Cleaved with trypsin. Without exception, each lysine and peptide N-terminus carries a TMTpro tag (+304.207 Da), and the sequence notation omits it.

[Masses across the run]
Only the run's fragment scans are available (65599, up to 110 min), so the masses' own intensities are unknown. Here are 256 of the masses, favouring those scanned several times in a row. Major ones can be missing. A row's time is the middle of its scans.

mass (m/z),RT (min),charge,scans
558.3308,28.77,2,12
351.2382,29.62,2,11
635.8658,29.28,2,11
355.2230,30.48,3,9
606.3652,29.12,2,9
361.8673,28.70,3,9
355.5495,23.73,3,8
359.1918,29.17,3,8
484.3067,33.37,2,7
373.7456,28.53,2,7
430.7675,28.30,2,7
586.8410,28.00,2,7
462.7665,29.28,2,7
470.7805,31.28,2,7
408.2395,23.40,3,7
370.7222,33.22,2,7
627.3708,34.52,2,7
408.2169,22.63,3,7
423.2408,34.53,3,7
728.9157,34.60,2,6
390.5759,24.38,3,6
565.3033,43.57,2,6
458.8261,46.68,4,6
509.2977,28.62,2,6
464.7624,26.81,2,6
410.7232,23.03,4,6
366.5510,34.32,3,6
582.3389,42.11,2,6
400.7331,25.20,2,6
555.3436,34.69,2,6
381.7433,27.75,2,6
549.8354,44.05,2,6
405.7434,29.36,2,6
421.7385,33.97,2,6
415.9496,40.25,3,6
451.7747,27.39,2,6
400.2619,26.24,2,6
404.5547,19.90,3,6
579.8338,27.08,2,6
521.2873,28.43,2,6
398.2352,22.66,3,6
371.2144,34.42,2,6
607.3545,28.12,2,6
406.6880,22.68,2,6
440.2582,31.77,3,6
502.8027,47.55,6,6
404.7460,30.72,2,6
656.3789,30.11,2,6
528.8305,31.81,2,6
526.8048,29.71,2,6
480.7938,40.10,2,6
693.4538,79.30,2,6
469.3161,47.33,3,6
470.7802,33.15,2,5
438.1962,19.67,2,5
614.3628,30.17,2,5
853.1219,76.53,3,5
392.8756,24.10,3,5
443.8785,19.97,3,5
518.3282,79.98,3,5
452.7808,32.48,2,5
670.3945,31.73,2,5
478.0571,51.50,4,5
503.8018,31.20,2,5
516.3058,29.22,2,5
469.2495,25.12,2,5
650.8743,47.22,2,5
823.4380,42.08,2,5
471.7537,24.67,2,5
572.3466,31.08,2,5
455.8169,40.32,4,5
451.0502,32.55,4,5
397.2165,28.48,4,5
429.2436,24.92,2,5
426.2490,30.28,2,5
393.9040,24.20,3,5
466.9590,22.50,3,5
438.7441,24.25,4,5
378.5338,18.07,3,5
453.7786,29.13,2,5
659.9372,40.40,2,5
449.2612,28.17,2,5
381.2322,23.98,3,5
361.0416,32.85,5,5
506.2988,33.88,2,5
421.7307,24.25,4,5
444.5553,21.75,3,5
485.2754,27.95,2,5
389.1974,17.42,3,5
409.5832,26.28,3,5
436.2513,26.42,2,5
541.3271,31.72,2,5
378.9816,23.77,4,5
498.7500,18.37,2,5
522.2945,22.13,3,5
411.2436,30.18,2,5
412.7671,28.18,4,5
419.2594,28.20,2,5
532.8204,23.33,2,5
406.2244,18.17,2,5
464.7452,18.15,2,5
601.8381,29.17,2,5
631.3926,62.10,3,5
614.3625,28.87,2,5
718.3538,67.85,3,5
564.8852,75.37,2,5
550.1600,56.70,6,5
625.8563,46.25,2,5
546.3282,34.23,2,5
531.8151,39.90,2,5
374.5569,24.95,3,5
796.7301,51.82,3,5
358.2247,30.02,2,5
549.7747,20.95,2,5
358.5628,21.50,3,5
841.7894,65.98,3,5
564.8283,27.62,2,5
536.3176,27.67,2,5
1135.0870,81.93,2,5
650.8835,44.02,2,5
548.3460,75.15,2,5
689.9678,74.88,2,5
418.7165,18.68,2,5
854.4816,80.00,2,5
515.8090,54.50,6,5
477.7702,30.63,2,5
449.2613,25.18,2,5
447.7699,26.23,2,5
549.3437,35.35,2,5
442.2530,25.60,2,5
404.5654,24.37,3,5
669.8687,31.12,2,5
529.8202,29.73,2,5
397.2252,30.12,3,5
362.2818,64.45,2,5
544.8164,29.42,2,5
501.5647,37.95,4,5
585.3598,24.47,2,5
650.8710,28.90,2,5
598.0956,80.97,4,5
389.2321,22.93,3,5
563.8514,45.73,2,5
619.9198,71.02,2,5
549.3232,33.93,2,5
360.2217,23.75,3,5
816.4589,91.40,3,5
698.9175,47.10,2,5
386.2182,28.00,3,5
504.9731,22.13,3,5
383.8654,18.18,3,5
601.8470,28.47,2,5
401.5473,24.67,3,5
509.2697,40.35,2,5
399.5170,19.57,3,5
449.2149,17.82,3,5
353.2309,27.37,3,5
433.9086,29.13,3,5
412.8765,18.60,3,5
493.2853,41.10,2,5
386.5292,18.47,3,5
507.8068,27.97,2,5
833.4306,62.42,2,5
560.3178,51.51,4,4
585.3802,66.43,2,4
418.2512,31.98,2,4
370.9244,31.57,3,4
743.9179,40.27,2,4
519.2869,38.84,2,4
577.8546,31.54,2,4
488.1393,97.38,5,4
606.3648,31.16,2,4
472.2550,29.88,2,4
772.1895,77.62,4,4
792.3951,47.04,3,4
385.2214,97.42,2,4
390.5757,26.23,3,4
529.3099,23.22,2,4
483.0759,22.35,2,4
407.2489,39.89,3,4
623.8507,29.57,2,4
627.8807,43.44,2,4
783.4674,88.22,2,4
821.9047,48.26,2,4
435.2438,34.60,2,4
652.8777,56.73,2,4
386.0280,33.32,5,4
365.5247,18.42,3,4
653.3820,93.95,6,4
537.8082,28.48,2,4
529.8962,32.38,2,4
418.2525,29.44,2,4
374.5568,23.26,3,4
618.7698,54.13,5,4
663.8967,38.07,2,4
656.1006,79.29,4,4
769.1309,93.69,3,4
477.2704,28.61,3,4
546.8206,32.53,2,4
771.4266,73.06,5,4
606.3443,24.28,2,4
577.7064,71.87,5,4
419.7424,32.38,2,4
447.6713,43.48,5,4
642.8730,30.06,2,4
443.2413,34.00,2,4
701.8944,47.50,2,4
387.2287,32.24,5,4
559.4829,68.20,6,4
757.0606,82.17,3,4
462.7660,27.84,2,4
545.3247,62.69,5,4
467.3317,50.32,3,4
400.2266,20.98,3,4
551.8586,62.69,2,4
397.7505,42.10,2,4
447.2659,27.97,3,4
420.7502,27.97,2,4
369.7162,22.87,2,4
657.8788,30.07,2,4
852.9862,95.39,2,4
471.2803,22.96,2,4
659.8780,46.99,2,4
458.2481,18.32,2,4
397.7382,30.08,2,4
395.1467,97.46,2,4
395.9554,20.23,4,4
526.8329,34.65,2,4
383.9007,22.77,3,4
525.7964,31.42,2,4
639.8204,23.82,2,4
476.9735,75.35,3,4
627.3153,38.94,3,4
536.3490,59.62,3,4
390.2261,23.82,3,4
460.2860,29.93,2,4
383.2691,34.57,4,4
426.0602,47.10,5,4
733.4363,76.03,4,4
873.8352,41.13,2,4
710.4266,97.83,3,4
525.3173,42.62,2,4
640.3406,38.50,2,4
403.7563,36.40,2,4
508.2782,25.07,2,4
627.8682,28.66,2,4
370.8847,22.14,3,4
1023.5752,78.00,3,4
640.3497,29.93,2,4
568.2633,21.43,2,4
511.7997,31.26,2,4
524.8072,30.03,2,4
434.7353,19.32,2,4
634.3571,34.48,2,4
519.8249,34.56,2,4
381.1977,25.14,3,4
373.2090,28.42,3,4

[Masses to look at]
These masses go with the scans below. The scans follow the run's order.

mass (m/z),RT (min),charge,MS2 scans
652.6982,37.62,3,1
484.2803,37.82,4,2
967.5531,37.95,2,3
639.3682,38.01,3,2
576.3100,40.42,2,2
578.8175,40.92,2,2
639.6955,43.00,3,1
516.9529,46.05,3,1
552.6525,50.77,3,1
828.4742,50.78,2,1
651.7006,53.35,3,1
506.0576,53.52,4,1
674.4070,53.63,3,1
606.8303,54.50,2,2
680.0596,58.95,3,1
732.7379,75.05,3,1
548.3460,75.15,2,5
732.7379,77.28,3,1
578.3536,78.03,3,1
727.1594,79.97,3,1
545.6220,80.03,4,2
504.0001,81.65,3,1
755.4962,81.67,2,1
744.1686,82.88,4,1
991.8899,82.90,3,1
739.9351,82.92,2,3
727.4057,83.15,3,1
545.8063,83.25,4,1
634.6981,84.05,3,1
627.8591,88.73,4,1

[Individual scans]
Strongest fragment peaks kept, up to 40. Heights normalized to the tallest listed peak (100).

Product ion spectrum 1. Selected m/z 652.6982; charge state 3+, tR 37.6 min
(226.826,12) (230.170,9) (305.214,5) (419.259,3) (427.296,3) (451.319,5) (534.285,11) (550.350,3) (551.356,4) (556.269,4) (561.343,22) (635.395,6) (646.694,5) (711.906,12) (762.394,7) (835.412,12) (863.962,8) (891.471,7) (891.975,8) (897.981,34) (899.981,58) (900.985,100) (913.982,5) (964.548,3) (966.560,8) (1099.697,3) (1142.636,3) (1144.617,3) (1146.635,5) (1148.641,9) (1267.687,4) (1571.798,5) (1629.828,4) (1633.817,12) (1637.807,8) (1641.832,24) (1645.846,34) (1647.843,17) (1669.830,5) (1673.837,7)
Assignments:
* 305.214 = cleaved tag
* 419.259 = b1
* 451.319 = y1
* 534.285 = b2
* 561.343 = y4(2+)
* 646.694 = parent-18(3+)
* 711.906 = y7(2+)
* 835.412 = b5
Sequences that fit: {"NDVSDSEKK with a sodium ion in place of a proton (+21.982 Da); the site is not settled": "40%"}

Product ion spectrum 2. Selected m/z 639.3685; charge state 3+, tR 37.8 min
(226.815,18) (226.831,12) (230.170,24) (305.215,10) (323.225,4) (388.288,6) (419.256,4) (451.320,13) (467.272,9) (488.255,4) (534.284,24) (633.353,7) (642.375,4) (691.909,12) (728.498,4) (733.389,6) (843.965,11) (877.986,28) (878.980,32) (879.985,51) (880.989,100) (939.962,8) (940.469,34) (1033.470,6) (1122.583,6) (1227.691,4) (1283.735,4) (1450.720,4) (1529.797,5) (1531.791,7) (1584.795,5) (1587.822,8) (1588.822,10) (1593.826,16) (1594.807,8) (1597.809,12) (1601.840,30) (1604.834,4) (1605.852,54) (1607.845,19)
Assignments:
* 305.215 = cleaved tag
* 419.256 = b1
* 451.320 = y1
* 534.284 = b2
* 633.353 = b3
* 642.375 = y6(2+)
* 691.909 = y7(2+)
* 733.389 = b8(2+)
* 1033.470 = b7
* 1283.735 = y6
Sequences that fit: {"NDVSD[-18.0106]SEKK": "15%", "NDVS[-18.0106]DSEKK": "10%", "NDVSDS[-18.0106]EKK": "10%", "NDVSDSE[-18.0106]KK": "5%"}
The site of the modification is ambiguous.

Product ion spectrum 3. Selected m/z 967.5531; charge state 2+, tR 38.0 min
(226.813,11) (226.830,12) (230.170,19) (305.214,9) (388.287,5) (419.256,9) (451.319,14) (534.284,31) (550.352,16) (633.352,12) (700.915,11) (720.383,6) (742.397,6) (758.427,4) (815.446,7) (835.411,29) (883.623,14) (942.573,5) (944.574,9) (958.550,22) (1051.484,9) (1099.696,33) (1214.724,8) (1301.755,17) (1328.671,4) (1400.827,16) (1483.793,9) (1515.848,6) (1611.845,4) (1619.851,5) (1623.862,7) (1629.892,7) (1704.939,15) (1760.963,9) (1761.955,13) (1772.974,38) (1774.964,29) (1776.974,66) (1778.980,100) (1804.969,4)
Assignments:
* 305.214 = cleaved tag
* 419.256 = b1
* 451.319 = y1
* 534.284 = b2
* 550.352 = y4(2+)
* 633.352 = b3
* 700.915 = y7(2+)
* 720.383 = b4
* 742.397 = b8(2+)
* 758.427 = y8(2+)
* 835.411 = b5
* 883.623 = y2
* 958.550 = parent-18(2+)
* 1051.484 = b7
* 1099.696 = y4
* 1214.724 = y5
* 1301.755 = y6
* 1400.827 = y7
* 1483.793 = b8
* 1515.848 = y8
Sequences that fit: {"NDVSDSEKK": "99%"}

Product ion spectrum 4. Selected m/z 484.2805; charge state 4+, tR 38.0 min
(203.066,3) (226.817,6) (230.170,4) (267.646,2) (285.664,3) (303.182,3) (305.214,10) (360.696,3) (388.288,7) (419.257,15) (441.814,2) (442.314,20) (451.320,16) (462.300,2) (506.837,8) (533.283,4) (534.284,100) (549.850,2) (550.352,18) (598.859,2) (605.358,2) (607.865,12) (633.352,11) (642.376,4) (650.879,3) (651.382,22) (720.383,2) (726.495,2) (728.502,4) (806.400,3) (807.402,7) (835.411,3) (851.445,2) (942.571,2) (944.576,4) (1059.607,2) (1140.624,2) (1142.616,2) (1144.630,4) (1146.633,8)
The same neutral mass as scan 3, in a different charge state and at about the same time. Shared peaks include scan 3's b1, b2, b3, b4, b5, y1 and y4(2+).
Assignments:
* 203.066 = int(SD)
* 305.214 = cleaved tag
* 419.257 = b1
* 442.314 = y2(2+)
* 451.320 = y1
* 506.837 = y3(2+)
* 534.284 = b2
* 550.352 = y4(2+)
* 598.859 = y5-18(2+)
* 605.358 = a3
* 607.865 = y5(2+)
* 633.352 = b3
* 642.376 = y6-18(2+)
* 651.382 = y6(2+)
* 720.383 = b4
* 835.411 = b5
Sequences that fit: {"NDVSDSEKK": "99%"}

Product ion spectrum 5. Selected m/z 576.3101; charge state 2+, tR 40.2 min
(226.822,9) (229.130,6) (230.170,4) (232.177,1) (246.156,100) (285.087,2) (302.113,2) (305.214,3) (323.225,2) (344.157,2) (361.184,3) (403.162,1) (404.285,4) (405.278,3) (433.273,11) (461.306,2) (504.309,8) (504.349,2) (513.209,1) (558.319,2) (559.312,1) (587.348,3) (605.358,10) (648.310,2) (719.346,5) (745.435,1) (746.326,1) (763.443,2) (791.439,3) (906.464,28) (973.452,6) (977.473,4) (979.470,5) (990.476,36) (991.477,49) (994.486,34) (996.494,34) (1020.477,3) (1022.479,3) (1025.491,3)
Assignments:
* 229.130 = y2-17
* 246.156 = y2
* 302.113 = int(WD)
* 305.214 = cleaved tag
* 344.157 = y3-17
* 361.184 = y3
* 403.162 = int(TWD)
* 405.278 = a1
* 433.273 = b1
* 504.309 = b2
* 587.348 = b3-18
* 605.358 = b3
* 648.310 = y5
* 719.346 = y6
* 763.443 = a4
* 791.439 = b4
* 906.464 = b5
Sequences that fit: {"QATWDAR": "95%"}

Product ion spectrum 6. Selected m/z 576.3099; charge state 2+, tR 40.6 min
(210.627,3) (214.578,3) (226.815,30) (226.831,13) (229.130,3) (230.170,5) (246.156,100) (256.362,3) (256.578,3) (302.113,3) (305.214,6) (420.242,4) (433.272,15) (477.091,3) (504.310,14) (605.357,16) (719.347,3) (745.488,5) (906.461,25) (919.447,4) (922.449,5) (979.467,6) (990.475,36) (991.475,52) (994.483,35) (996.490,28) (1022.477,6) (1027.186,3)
The same precursor as scan 5 and at about the same time. Recurring here: that scan's b1, b2, b3, b5, y2 and y6.
Assignments:
* 229.130 = y2-17
* 246.156 = y2
* 302.113 = int(WD)
* 305.214 = cleaved tag
* 433.272 = b1
* 504.310 = b2
* 605.357 = b3
* 719.347 = y6
* 906.461 = b5
Sequences that fit: {"QATWDAR": "80%"}

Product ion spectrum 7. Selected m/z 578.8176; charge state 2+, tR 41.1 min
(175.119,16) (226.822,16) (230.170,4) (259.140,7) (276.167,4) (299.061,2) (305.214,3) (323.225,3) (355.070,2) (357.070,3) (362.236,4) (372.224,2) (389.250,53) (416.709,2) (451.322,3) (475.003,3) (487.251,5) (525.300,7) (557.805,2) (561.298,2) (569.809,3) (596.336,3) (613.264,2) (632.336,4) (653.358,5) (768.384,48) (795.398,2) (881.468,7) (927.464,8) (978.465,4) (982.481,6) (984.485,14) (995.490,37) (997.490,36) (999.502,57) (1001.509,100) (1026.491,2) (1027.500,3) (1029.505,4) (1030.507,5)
Assignments:
* 175.119 = y1
* 259.140 = y2-17
* 276.167 = y2
* 305.214 = cleaved tag
* 362.236 = b1
* 372.224 = y3-17
* 389.250 = y3
* 487.251 = y4-17
* 525.300 = b2
* 561.298 = y5
* 569.809 = parent-18(2+)
* 596.336 = b3
* 632.336 = y6
* 653.358 = b4
* 768.384 = b5
* 795.398 = y7
* 881.468 = b6
Sequences that fit: {"GYAGDITR": "99%"}

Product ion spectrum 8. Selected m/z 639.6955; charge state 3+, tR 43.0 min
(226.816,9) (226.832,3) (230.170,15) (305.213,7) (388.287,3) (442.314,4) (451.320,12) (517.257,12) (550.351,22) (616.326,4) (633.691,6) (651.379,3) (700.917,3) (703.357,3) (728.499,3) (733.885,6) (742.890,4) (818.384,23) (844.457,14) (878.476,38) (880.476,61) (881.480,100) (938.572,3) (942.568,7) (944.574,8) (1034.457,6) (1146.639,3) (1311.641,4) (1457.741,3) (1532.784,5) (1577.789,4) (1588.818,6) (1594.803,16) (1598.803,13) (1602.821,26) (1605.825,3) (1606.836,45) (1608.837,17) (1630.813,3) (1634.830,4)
Against scan 3, this peptide measures about 17.03 Da lighter. The peaks in common include scan 3's y1, y4(2+) and y7(2+). Shifted by that mass: that scan's b2 to 517.257, b3 to 616.326, b4 to 703.357, b5 to 818.384, b7 to 1034.457.
Assignments:
* 305.213 = cleaved tag
* 442.314 = y2(2+)
* 451.320 = y1
* 517.257 = b2
* 550.351 = y4(2+)
* 616.326 = b3
* 633.691 = parent-18(3+)
* 651.379 = y6(2+)
* 700.917 = y7(2+)
* 703.357 = b4
* 733.885 = b8(2+)
* 818.384 = b5
* 1034.457 = b7
Sequences that fit: {"N[-17.0265]DVSDSEKK": "75%"}

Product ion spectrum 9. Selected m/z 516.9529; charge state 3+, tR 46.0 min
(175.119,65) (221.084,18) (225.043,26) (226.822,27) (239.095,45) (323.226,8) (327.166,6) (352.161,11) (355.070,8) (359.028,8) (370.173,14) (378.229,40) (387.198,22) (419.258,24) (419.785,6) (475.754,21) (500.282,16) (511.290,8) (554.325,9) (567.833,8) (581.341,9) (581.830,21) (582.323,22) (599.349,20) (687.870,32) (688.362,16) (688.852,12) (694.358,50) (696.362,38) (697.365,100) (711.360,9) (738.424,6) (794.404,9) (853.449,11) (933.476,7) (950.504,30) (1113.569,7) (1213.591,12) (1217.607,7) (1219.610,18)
Assignments:
* 175.119 = y1
* 370.173 = y3-17
* 378.229 = y6(2+)
* 387.198 = y3
* 419.258 = b1
* 475.754 = b5(2+)
* 500.282 = y4
* 554.325 = a2
* 581.341 = y5-18
* 581.830 = b7(2+)
* 582.323 = b2
* 599.349 = y5
* 687.870 = b9(2+)
* 738.424 = y6-17
* 794.404 = b4
* 853.449 = y7-17
* 933.476 = b5-17
* 950.504 = b5
* 1113.569 = y9-17
Sequences that fit: {"NYPDRVLPDR": "99%"}

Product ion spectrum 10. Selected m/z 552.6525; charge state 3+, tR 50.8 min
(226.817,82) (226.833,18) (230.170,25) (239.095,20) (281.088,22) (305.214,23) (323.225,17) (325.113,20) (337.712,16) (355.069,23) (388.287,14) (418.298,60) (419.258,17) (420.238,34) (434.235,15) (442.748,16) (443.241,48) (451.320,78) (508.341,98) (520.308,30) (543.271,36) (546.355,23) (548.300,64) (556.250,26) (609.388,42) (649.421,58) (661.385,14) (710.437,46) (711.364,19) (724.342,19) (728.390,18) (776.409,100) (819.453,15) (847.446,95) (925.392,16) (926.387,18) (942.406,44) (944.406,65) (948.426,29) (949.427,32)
Assignments:
* 305.214 = cleaved tag
* 418.298 = b1
* 451.320 = y1
* 508.341 = y2
* 546.355 = b2
* 609.388 = y3
* 661.385 = b3
* 710.437 = y4
* 776.409 = b4
* 819.453 = a5
* 847.446 = b5
Sequences that fit: {"IQDDAVTTGK": "99%"}

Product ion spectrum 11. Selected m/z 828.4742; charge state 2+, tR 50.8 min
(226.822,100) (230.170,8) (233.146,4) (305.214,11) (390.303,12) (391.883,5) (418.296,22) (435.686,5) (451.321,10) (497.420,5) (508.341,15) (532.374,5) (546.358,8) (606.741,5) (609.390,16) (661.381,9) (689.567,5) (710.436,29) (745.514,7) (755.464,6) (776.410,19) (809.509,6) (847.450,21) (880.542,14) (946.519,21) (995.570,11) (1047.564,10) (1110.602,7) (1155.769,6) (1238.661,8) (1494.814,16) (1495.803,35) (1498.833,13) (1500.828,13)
The same neutral mass as scan 10, at another charge and at about the same time. Recurring here: that scan's b2, b3, b4, b5, y1, y2, y3 and y4.
Assignments:
* 305.214 = cleaved tag
* 390.303 = a1
* 418.296 = b1
* 451.321 = y1
* 508.341 = y2
* 546.358 = b2
* 609.390 = y3
* 661.381 = b3
* 710.436 = y4
* 776.410 = b4
* 809.509 = y5
* 847.450 = b5
* 880.542 = y6
* 946.519 = b6
* 995.570 = y7
* 1047.564 = b7
* 1110.602 = y8
* 1238.661 = y9
Sequences that fit: {"IQDDAVTTGK": "99%"}

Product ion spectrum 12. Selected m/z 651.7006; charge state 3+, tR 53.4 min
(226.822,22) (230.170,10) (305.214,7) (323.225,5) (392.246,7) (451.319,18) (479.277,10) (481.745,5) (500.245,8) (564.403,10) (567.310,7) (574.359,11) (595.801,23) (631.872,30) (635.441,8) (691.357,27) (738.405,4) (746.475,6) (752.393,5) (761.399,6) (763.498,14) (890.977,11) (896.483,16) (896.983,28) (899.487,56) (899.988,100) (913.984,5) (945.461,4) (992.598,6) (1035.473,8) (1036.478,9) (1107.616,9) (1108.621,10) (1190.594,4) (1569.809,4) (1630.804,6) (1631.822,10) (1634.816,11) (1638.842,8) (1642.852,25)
Assignments:
* 305.214 = cleaved tag
* 392.246 = b1
* 451.319 = y1
* 479.277 = b2
* 481.745 = b6(2+)
* 500.245 = int(DDRL)
* 564.403 = y2
* 574.359 = y7(2+)
* 595.801 = b8(2+)
* 631.872 = y8(2+)
* 635.441 = y3
* 691.357 = b4
* 746.475 = y4-17
* 763.498 = y4
* 945.461 = b6-17
* 1190.594 = b8
Sequences that fit: {"SSPDDRLDQALK": "99%"}

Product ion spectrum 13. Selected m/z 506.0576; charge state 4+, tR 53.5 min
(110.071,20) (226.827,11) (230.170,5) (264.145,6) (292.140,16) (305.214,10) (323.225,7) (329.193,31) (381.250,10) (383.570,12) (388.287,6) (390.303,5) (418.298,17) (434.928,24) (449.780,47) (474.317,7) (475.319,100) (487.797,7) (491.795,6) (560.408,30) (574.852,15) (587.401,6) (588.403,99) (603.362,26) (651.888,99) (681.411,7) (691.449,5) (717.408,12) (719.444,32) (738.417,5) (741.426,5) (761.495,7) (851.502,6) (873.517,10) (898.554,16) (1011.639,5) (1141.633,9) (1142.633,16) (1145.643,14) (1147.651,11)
Assignments:
* 110.071 = imm H
* 292.140 = int(PGH)
* 305.214 = cleaved tag
* 329.193 = y3
* 381.250 = y4(2+)
* 383.570 = y7(3+)
* 390.303 = a1
* 418.298 = b1
* 434.928 = y9(3+)
* 449.780 = y5(2+)
* 475.319 = b2
* 560.408 = a3
* 574.852 = y7(2+)
* 588.403 = b3
* 603.362 = y8(2+)
* 651.888 = y9(2+)
* 691.449 = a4
* 717.408 = y10(2+)
* 719.444 = b4
* 761.495 = y4
* 873.517 = b6
* 898.554 = y5
* 1011.639 = y6
Sequences that fit: {"IGIMPGHIHKPGR": "99%"}

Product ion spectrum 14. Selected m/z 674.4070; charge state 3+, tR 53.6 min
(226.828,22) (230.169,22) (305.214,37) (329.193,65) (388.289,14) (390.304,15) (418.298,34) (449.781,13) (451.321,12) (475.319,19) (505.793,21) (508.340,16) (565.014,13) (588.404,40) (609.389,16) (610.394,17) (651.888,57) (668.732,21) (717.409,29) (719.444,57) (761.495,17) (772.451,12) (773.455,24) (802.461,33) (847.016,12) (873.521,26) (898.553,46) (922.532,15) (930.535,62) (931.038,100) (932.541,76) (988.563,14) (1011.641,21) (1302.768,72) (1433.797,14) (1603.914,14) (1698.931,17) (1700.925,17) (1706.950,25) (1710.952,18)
The same neutral mass as scan 13, in a different charge state and at about the same time. The peaks in common include that scan's b6, y3, y4, y5, y5(2+), y6, y9(2+) and y10(2+).
Assignments:
* 305.214 = cleaved tag
* 329.193 = y3
* 390.304 = a1
* 418.298 = b1
* 449.781 = y5(2+)
* 475.319 = b2
* 505.793 = b7(2+)
* 588.404 = b3
* 651.888 = y9(2+)
* 668.732 = parent-17(3+)
* 717.409 = y10(2+)
* 719.444 = b4
* 761.495 = y4
* 802.461 = y12(2+)
* 847.016 = b10(2+)
* 873.521 = b6
* 898.553 = y5
* 1011.641 = y6
* 1302.768 = y9
* 1603.914 = y12
Sequences that fit: {"IGIMPGHIHKPGR": "99%"}

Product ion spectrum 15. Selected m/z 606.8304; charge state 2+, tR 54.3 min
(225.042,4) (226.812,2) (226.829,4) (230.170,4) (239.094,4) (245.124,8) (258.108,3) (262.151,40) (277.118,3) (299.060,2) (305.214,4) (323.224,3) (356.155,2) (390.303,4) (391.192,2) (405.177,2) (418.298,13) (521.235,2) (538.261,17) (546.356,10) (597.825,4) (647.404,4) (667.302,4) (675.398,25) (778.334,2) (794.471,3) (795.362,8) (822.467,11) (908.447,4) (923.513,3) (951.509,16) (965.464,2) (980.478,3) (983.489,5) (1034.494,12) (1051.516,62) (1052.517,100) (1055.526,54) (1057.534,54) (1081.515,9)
Assignments:
* 245.124 = y2-17
* 262.151 = y2
* 305.214 = cleaved tag
* 390.303 = a1
* 391.192 = y3
* 405.177 = int(QEF)
* 418.298 = b1
* 521.235 = y4-17
* 538.261 = y4
* 546.356 = b2
* 597.825 = parent-18(2+)
* 647.404 = a3
* 667.302 = y5
* 675.398 = b3
* 778.334 = y6-17
* 794.471 = a4
* 795.362 = y6
* 822.467 = b4
* 923.513 = a5
* 951.509 = b5
Sequences that fit: {"LQEFESR": "99%"}

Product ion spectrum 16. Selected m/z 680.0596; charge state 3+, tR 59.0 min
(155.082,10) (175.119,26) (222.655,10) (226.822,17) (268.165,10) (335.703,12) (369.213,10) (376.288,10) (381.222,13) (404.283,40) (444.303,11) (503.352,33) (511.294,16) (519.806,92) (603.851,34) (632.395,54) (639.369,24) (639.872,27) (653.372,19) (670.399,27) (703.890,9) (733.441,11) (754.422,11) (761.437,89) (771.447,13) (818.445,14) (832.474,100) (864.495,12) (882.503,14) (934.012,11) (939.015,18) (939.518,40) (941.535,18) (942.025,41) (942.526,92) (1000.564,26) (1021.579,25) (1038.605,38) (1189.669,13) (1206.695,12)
Assignments:
* 155.082 = int(PG)
* 175.119 = y1
* 222.655 = y3(2+)
* 268.165 = int(PGI)
* 335.703 = y5(2+)
* 369.213 = int(PGIT)
* 376.288 = a1
* 404.283 = b1
* 444.303 = y3
* 503.352 = b2
* 511.294 = y9-17(2+)
* 519.806 = y9(2+)
* 603.851 = y11(2+)
* 632.395 = b3
* 639.369 = y12(2+)
* 639.872 = y12(2+) M+1
* 653.372 = y5-17
* 670.399 = y5
* 703.890 = y13(2+)
* 733.441 = a4
* 754.422 = y6-17
* 761.437 = b4
* 771.447 = y6
* 832.474 = b5
* 1000.564 = b7
* 1021.579 = y9-17
* 1038.605 = y9
* 1189.669 = y11-17
* 1206.695 = y11
Sequences that fit: {"VVEEAPAPGITPELRR": "99%"}

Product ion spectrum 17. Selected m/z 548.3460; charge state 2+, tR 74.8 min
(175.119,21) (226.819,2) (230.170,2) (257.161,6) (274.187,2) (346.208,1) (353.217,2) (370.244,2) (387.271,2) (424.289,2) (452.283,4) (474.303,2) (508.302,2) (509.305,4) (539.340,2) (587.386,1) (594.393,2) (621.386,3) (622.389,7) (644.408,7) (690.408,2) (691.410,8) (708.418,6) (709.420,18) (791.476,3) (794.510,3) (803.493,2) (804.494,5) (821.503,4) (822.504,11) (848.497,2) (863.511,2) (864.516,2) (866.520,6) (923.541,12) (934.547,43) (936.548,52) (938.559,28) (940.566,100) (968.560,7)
Assignments:
* 175.119 = y1
* 257.161 = y2-17
* 274.187 = y2
* 370.244 = y3-17
* 387.271 = y3
* 424.289 = a1
* 452.283 = b1
* 474.303 = y4
* 509.305 = b2
* 539.340 = parent-18(2+)
* 587.386 = y5
* 594.393 = a3
* 622.389 = b3
* 644.408 = y6
* 691.410 = b4-18
* 709.420 = b4
* 794.510 = a5
* 804.494 = b5-18
* 822.504 = b5
Sequences that fit: {"FGLSLVR": "99%"}

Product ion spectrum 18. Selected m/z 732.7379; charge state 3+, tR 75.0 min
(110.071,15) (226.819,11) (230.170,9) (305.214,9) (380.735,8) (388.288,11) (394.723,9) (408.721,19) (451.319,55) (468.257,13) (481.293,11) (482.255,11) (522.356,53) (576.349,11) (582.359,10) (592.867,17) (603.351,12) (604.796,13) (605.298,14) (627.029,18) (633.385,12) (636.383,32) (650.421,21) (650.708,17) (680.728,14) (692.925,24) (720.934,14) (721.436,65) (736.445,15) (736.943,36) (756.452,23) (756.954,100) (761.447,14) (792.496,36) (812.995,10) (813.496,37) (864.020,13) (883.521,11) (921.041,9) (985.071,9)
Assignments:
* 110.071 = imm H
* 305.214 = cleaved tag
* 408.721 = b5(2+)
* 451.319 = y1
* 482.255 = b6(2+)
* 582.359 = y2
* 604.796 = b8(2+)
* 605.298 = b8(2+) M+1
* 792.496 = y4
Sequences that fit: {"VAGM[+15.9949]HFMNPVPLMK": "90%"}

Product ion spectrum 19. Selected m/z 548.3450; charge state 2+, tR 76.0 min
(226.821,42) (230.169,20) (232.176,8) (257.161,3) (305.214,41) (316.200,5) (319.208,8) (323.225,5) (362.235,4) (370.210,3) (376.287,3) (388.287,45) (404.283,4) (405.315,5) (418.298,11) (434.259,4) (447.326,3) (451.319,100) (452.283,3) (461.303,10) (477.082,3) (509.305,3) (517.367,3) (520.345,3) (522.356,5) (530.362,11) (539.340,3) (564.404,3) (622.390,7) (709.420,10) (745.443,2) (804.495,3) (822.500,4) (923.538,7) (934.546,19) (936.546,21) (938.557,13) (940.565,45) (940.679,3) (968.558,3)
Same precursor as scan 17. Recurring here: scan 17's b1, b2, b3, b4 and b5.
Assignments:
* 257.161 = y2-17
* 305.214 = cleaved tag
* 452.283 = b1
* 509.305 = b2
* 539.340 = parent-18(2+)
* 622.390 = b3
* 709.420 = b4
* 804.495 = b5-18
* 822.500 = b5
Sequences that fit: {"FGLSLVR": "90%"}

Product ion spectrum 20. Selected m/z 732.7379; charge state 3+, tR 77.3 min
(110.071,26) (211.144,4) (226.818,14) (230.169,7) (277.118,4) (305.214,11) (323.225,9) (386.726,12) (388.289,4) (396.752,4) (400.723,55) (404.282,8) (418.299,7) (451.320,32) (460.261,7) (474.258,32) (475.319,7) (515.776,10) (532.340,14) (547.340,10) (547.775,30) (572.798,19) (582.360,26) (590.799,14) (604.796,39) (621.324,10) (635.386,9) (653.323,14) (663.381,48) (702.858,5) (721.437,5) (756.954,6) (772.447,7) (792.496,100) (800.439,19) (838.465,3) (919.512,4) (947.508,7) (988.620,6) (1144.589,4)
The same precursor as scan 18, but 2 min later. A modification may sit on another residue here, which would move the fragments between the two sites. Recurring here: scan 18's b8(2+), y1, y2 and y4.
Assignments:
* 110.071 = imm H
* 211.144 = int(PL)
* 305.214 = cleaved tag
* 396.752 = y4(2+)
* 400.723 = b5(2+)
* 404.282 = b1
* 451.320 = y1
* 474.258 = b6(2+)
* 475.319 = b2
* 532.340 = b3
* 547.775 = b7(2+)
* 582.360 = y2
* 604.796 = b8(2+)
* 635.386 = a4
* 653.323 = b9(2+)
* 663.381 = b4
* 702.858 = b10(2+)
* 772.447 = a5
* 792.496 = y4
* 800.439 = b5
* 919.512 = a6
* 947.508 = b6
* 988.620 = y6
* 1144.589 = b8-64
Sequences that fit: {"VAGMHFM[+15.9949]NPVPLMK": "99%"}

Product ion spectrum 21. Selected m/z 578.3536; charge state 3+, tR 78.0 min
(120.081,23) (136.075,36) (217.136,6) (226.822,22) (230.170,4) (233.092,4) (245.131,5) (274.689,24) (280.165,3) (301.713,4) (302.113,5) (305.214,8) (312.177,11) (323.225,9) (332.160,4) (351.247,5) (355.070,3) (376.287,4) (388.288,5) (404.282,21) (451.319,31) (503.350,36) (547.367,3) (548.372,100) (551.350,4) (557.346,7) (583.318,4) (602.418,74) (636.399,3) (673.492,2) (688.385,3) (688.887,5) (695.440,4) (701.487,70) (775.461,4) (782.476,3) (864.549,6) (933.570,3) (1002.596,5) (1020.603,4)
Assignments:
* 120.081 = imm F
* 136.075 = imm Y
* 274.689 = y2(2+)
* 305.214 = cleaved tag
* 332.160 = int(SFP)
* 376.287 = a1
* 404.282 = b1
* 451.319 = y1
* 503.350 = b2
* 548.372 = y2
* 602.418 = b3
* 673.492 = a4
* 695.440 = y3
* 701.487 = b4
* 782.476 = y4
* 864.549 = b5
* 933.570 = b6-18
* 1020.603 = b7-18
Sequences that fit: {"VVVVYSSFPK": "99%"}

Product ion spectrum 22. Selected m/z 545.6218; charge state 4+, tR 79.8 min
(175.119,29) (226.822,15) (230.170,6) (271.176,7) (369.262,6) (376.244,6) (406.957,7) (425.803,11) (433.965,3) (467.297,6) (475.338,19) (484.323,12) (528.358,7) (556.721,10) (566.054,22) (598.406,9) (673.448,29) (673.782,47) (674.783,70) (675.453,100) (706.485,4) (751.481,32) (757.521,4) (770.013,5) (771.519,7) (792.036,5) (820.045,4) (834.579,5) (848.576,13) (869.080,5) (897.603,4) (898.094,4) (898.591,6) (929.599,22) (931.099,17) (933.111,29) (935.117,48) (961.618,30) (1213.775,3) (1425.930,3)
Assignments:
* 175.119 = y1
* 271.176 = y2-17
* 369.262 = b1(2+)
* 376.244 = y7(2+)
* 406.957 = b5(3+)
* 425.803 = b2(2+)
* 467.297 = y4-17
* 475.338 = b3(2+)
* 484.323 = y4
* 528.358 = b9(3+)
* 566.054 = b10(3+)
* 598.406 = b11(3+)
* 706.485 = b7-17(2+)
* 751.481 = y7
* 792.036 = b9(2+)
* 848.576 = b10(2+)
* 961.618 = y9
* 1213.775 = y11-17
* 1425.930 = y13-17
Sequences that fit: {"KIVIRPLPGLPVIR": "99%"}

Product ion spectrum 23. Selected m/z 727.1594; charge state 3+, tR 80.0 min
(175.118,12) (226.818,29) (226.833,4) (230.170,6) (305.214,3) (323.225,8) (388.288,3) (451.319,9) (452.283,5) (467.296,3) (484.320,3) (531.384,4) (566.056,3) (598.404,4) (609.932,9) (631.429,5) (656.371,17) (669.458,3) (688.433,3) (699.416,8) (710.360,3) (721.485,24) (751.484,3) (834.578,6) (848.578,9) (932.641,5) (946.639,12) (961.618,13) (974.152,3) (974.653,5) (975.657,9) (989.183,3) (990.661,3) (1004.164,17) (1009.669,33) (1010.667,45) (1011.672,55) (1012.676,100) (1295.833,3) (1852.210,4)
The same neutral mass as scan 22, in a different charge state and at about the same time. Recurring here: that scan's b10(2+), y1, y4, y7 and y9.
Assignments:
* 175.118 = y1
* 305.214 = cleaved tag
* 467.296 = y4-17
* 484.320 = y4
* 609.932 = b5(2+)
* 721.485 = parent-17(3+)
* 751.484 = y7
* 848.578 = b10(2+)
* 932.641 = b3-17
* 946.639 = b12(2+)
* 961.618 = y9
Sequences that fit: {"KIVIRPLPGLPVIR": "90%"}

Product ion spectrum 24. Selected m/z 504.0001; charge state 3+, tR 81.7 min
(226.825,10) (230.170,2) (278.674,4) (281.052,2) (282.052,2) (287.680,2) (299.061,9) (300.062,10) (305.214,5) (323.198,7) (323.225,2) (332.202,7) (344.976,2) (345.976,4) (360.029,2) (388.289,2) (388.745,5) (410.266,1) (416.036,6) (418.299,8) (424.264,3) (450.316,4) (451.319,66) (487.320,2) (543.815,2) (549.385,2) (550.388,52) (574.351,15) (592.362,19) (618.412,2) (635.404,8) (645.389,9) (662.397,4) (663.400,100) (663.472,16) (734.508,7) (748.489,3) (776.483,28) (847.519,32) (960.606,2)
Assignments:
* 305.214 = cleaved tag
* 418.299 = b1
* 451.319 = y1
* 487.320 = b2-18
* 550.388 = y2
* 574.351 = b3-18
* 592.362 = b3
* 635.404 = a4
* 645.389 = b4-18
* 663.400 = b4
* 663.472 = y3
* 734.508 = y4
* 748.489 = a5
* 776.483 = b5
* 847.519 = b6
* 960.606 = b7
Sequences that fit: {"LSSAIALVK": "99%"}

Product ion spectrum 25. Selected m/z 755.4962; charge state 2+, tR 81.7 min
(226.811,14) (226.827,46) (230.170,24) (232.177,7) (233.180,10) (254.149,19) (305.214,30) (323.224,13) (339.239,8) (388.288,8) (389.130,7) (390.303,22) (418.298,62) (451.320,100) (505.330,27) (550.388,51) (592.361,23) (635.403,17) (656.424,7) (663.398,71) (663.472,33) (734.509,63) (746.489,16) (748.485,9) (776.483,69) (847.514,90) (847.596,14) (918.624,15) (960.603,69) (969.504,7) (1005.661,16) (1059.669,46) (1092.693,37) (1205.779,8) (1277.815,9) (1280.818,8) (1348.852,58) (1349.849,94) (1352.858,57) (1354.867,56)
The same neutral mass as scan 24, in a different charge state and at about the same time. The peaks in common include scan 24's b4, b5, b6, b7, y1, y2, y3 and y4.
Assignments:
* 305.214 = cleaved tag
* 390.303 = a1
* 418.298 = b1
* 451.320 = y1
* 505.330 = b2
* 550.388 = y2
* 592.361 = b3
* 635.403 = a4
* 663.398 = b4
* 663.472 = y3
* 734.509 = y4
* 746.489 = parent-18(2+)
* 748.485 = a5
* 776.483 = b5
* 847.514 = b6
* 847.596 = y5
* 918.624 = y6
* 960.603 = b7
* 1005.661 = y7
* 1059.669 = b8
* 1092.693 = y8
Sequences that fit: {"LSSAIALVK": "99%"}

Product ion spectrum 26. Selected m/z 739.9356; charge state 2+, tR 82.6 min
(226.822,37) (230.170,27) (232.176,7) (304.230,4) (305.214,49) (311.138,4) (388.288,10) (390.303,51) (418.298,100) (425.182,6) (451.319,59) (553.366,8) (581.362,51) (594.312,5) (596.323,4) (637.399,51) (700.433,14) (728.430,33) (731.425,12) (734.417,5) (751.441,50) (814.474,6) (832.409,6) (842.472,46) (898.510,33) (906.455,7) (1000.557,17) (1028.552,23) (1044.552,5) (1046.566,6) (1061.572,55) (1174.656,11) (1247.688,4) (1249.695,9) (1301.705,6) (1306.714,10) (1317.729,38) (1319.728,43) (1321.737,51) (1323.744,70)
Assignments: no assignments
Sequences that fit: no confident match

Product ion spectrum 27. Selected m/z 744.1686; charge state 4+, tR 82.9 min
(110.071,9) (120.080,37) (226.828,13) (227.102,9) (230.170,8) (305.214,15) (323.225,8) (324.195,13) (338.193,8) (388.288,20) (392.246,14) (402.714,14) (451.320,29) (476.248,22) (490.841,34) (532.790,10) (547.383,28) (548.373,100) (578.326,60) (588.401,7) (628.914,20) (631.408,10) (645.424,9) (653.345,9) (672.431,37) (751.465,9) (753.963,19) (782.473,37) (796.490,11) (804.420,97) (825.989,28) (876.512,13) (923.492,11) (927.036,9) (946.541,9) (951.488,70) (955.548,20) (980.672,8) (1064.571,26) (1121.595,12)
Assignments:
* 120.080 = imm F
* 227.102 = int(PE)
* 305.214 = cleaved tag
* 392.246 = b1
* 451.320 = y1
* 490.841 = y3(2+)
* 547.383 = y4(2+)
* 548.373 = y2
* 578.326 = b2
* 628.914 = y5(2+)
* 672.431 = y6(2+)
* 753.963 = y7(2+)
* 782.473 = y8(2+)
* 796.490 = int(SYIK)
* 804.420 = b4
* 825.989 = y9(2+)
* 876.512 = y10(2+)
* 923.492 = a5
* 927.036 = y11(2+)
* 946.541 = y12-18(2+)
* 951.488 = b5
* 955.548 = y12(2+)
* 980.672 = y3
* 1064.571 = b6
* 1121.595 = b7
Sequences that fit: {"SWPEFIGTTSGYSYIKPK": "99%"}

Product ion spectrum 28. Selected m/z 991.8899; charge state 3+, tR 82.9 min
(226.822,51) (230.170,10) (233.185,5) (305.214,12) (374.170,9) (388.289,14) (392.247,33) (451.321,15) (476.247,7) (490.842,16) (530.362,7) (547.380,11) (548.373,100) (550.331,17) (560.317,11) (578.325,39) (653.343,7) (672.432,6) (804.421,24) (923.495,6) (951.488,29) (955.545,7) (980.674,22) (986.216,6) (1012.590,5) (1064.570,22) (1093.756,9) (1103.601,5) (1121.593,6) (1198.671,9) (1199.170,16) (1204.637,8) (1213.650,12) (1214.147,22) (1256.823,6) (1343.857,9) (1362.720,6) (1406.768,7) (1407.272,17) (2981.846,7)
Same neutral mass as scan 27, at another charge and at about the same time. Shared peaks include that scan's b7, y1, y2, y3, y3(2+), y4(2+), y6(2+) and y12(2+).
Assignments:
* 305.214 = cleaved tag
* 374.170 = int(PEF)
* 392.247 = b1
* 451.321 = y1
* 490.842 = y3(2+)
* 530.362 = y2-18
* 547.380 = y4(2+)
* 548.373 = y2
* 550.331 = a2
* 560.317 = b2-18
* 578.325 = b2
* 672.432 = y6(2+)
* 804.421 = b4
* 923.495 = a5
* 951.488 = b5
* 955.545 = y12(2+)
* 980.674 = y3
* 986.216 = parent-17(3+)
* 1064.570 = b6
* 1093.756 = y4
* 1121.593 = b7
* 1198.671 = y16(2+)
* 1199.170 = y16(2+) M+1
* 1204.637 = b8-18
* 1213.650 = b16(2+)
* 1214.147 = b16(2+) M+1
* 1256.823 = y5
* 1343.857 = y6
Sequences that fit: {"SWPEFIGTTSGYSYIKPK": "99%"}

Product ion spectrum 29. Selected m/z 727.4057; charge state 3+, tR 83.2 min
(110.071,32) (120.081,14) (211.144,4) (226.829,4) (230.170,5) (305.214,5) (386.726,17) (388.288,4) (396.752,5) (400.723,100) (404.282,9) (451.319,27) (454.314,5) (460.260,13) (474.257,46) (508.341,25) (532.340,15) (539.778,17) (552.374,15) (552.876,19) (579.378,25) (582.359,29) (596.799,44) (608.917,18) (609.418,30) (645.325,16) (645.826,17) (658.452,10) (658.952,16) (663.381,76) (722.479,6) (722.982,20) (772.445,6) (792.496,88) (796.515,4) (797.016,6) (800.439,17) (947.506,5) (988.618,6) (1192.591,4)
Against scan 18, this peptide measures about 16.00 Da lighter. Shared peaks include that scan's y1, y2 and y4. Shifted by that mass, divided by the ion's charge: that scan's b5(2+) to 400.723, b6(2+) to 474.257, b8(2+) to 596.799.
Assignments:
* 110.071 = imm H
* 120.081 = imm F
* 211.144 = int(PL)
* 305.214 = cleaved tag
* 396.752 = y4(2+)
* 400.723 = b5(2+)
* 404.282 = b1
* 451.319 = y1
* 474.257 = b6(2+)
* 532.340 = b3
* 539.778 = b7(2+)
* 582.359 = y2
* 596.799 = b8(2+)
* 645.325 = b9(2+)
* 645.826 = b9(2+) M+1
* 663.381 = b4
* 772.445 = a5
* 792.496 = y4
* 800.439 = b5
* 947.506 = b6
* 988.618 = y6
* 1192.591 = b8
Sequences that fit: {"VAGMHFMNPVPLMK": "99%"}

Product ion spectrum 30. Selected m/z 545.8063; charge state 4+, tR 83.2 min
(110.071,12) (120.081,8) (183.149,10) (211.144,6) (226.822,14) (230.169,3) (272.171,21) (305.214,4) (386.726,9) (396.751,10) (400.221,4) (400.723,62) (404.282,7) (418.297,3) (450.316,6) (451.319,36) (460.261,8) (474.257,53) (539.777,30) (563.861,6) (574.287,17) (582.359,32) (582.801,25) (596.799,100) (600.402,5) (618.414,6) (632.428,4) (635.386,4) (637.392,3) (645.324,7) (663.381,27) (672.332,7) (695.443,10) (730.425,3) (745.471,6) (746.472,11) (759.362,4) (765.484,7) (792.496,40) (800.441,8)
The same neutral mass as scan 29, at another charge and at about the same time. The peaks in common include scan 29's b6(2+), b7(2+), b8(2+), b9(2+), y1, y2, y4 and y4(2+).
Assignments:
* 110.071 = imm H
* 120.081 = imm F
* 183.149 = int(PL-28)
* 211.144 = int(PL)
* 305.214 = cleaved tag
* 396.751 = y4(2+)
* 400.723 = b5(2+)
* 404.282 = b1
* 451.319 = y1
* 474.257 = b6(2+)
* 539.777 = b7(2+)
* 582.359 = y2
* 596.799 = b8(2+)
* 635.386 = a4
* 645.324 = b9(2+)
* 663.381 = b4
* 695.443 = y3
* 792.496 = y4
* 800.441 = b5
Sequences that fit: {"VAGMHFMNPVPLMK": "99%"}

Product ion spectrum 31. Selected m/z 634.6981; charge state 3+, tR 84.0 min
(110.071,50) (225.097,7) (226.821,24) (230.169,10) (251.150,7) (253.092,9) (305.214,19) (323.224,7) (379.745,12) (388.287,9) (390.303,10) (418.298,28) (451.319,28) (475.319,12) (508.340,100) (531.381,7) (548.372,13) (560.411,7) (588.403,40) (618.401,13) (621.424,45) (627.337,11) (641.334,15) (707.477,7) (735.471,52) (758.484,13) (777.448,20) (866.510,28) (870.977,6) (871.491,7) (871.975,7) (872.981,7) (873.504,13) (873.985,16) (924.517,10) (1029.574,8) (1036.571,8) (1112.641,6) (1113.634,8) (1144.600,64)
Assignments:
* 110.071 = imm H
* 225.097 = int(DH-28)
* 251.150 = int(HL)
* 253.092 = int(DH)
* 305.214 = cleaved tag
* 379.745 = y4(2+)
* 390.303 = a1
* 418.298 = b1
* 451.319 = y1
* 475.319 = b2
* 508.340 = y2
* 560.411 = a3
* 588.403 = b3
* 621.424 = y3
* 641.334 = b8(2+)
* 707.477 = a4
* 735.471 = b4
* 758.484 = y4
* 866.510 = b5
* 873.504 = y5
* 1029.574 = b6
* 1036.571 = y6
* 1144.600 = b7
Sequences that fit: {"IGLFMYDHLGK": "99%"}

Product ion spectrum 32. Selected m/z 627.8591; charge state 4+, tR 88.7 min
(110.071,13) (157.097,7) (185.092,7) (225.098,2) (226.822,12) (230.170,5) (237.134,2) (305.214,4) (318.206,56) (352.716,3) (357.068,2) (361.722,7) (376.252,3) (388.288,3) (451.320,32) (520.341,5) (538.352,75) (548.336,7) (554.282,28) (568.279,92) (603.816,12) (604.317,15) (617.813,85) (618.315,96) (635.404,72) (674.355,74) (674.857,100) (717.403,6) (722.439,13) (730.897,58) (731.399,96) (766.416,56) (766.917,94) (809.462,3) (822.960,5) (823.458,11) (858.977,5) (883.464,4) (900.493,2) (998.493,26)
Assignments:
* 110.071 = imm H
* 157.097 = int(SP-28)
* 185.092 = int(SP)
* 237.134 = int(HV)
* 305.214 = cleaved tag
* 318.206 = y3(2+)
* 352.716 = y4-18(2+)
* 361.722 = y4(2+)
* 376.252 = b1
* 451.320 = y1
* 520.341 = y2-18
* 538.352 = y2
* 568.279 = b7(2+)
* 617.813 = b8(2+)
* 618.315 = b8(2+) M+1
* 635.404 = y3
* 674.355 = b9(2+)
* 674.857 = b9(2+) M+1
* 722.439 = y4
* 730.897 = b10(2+)
* 731.399 = b10(2+) M+1
* 766.416 = b11(2+)
* 766.917 = b11(2+) M+1
* 822.960 = b12(2+)
* 883.464 = b5
* 998.493 = b6
Sequences that fit: {"ATQMFDHVILAIAASPSK": "99%"}

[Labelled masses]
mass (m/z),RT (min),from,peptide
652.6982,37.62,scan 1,NDVSDSEKK with a sodium ion in place of a proton (+21.982 Da); the site is not settled (only a guess)
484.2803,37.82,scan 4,NDVSDSEKK
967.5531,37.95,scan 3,NDVSDSEKK
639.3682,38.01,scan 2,NDVSD[-18.0106]SEKK (only a guess)
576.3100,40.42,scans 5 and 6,QATWDAR
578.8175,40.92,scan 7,GYAGDITR
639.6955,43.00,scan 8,N[-17.0265]DVSDSEKK (uncertain)
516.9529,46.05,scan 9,NYPDRVLPDR
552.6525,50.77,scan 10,IQDDAVTTGK
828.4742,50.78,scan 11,IQDDAVTTGK
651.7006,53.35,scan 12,SSPDDRLDQALK
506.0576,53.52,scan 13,IGIMPGHIHKPGR
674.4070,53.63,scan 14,IGIMPGHIHKPGR
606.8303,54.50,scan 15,LQEFESR
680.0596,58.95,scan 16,VVEEAPAPGITPELRR
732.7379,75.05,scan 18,VAGM[+15.9949]HFMNPVPLMK
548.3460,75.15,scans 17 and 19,FGLSLVR
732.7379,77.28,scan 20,VAGMHFM[+15.9949]NPVPLMK
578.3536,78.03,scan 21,VVVVYSSFPK
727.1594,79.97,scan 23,KIVIRPLPGLPVIR
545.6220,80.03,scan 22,KIVIRPLPGLPVIR
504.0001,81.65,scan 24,LSSAIALVK
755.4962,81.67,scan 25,LSSAIALVK
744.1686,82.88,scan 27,SWPEFIGTTSGYSYIKPK
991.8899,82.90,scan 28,SWPEFIGTTSGYSYIKPK
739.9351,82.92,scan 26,not assigned
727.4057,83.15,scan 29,VAGMHFMNPVPLMK
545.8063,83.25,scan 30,VAGMHFMNPVPLMK
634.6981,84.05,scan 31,IGLFMYDHLGK
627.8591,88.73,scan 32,ATQMFDHVILAIAASPSK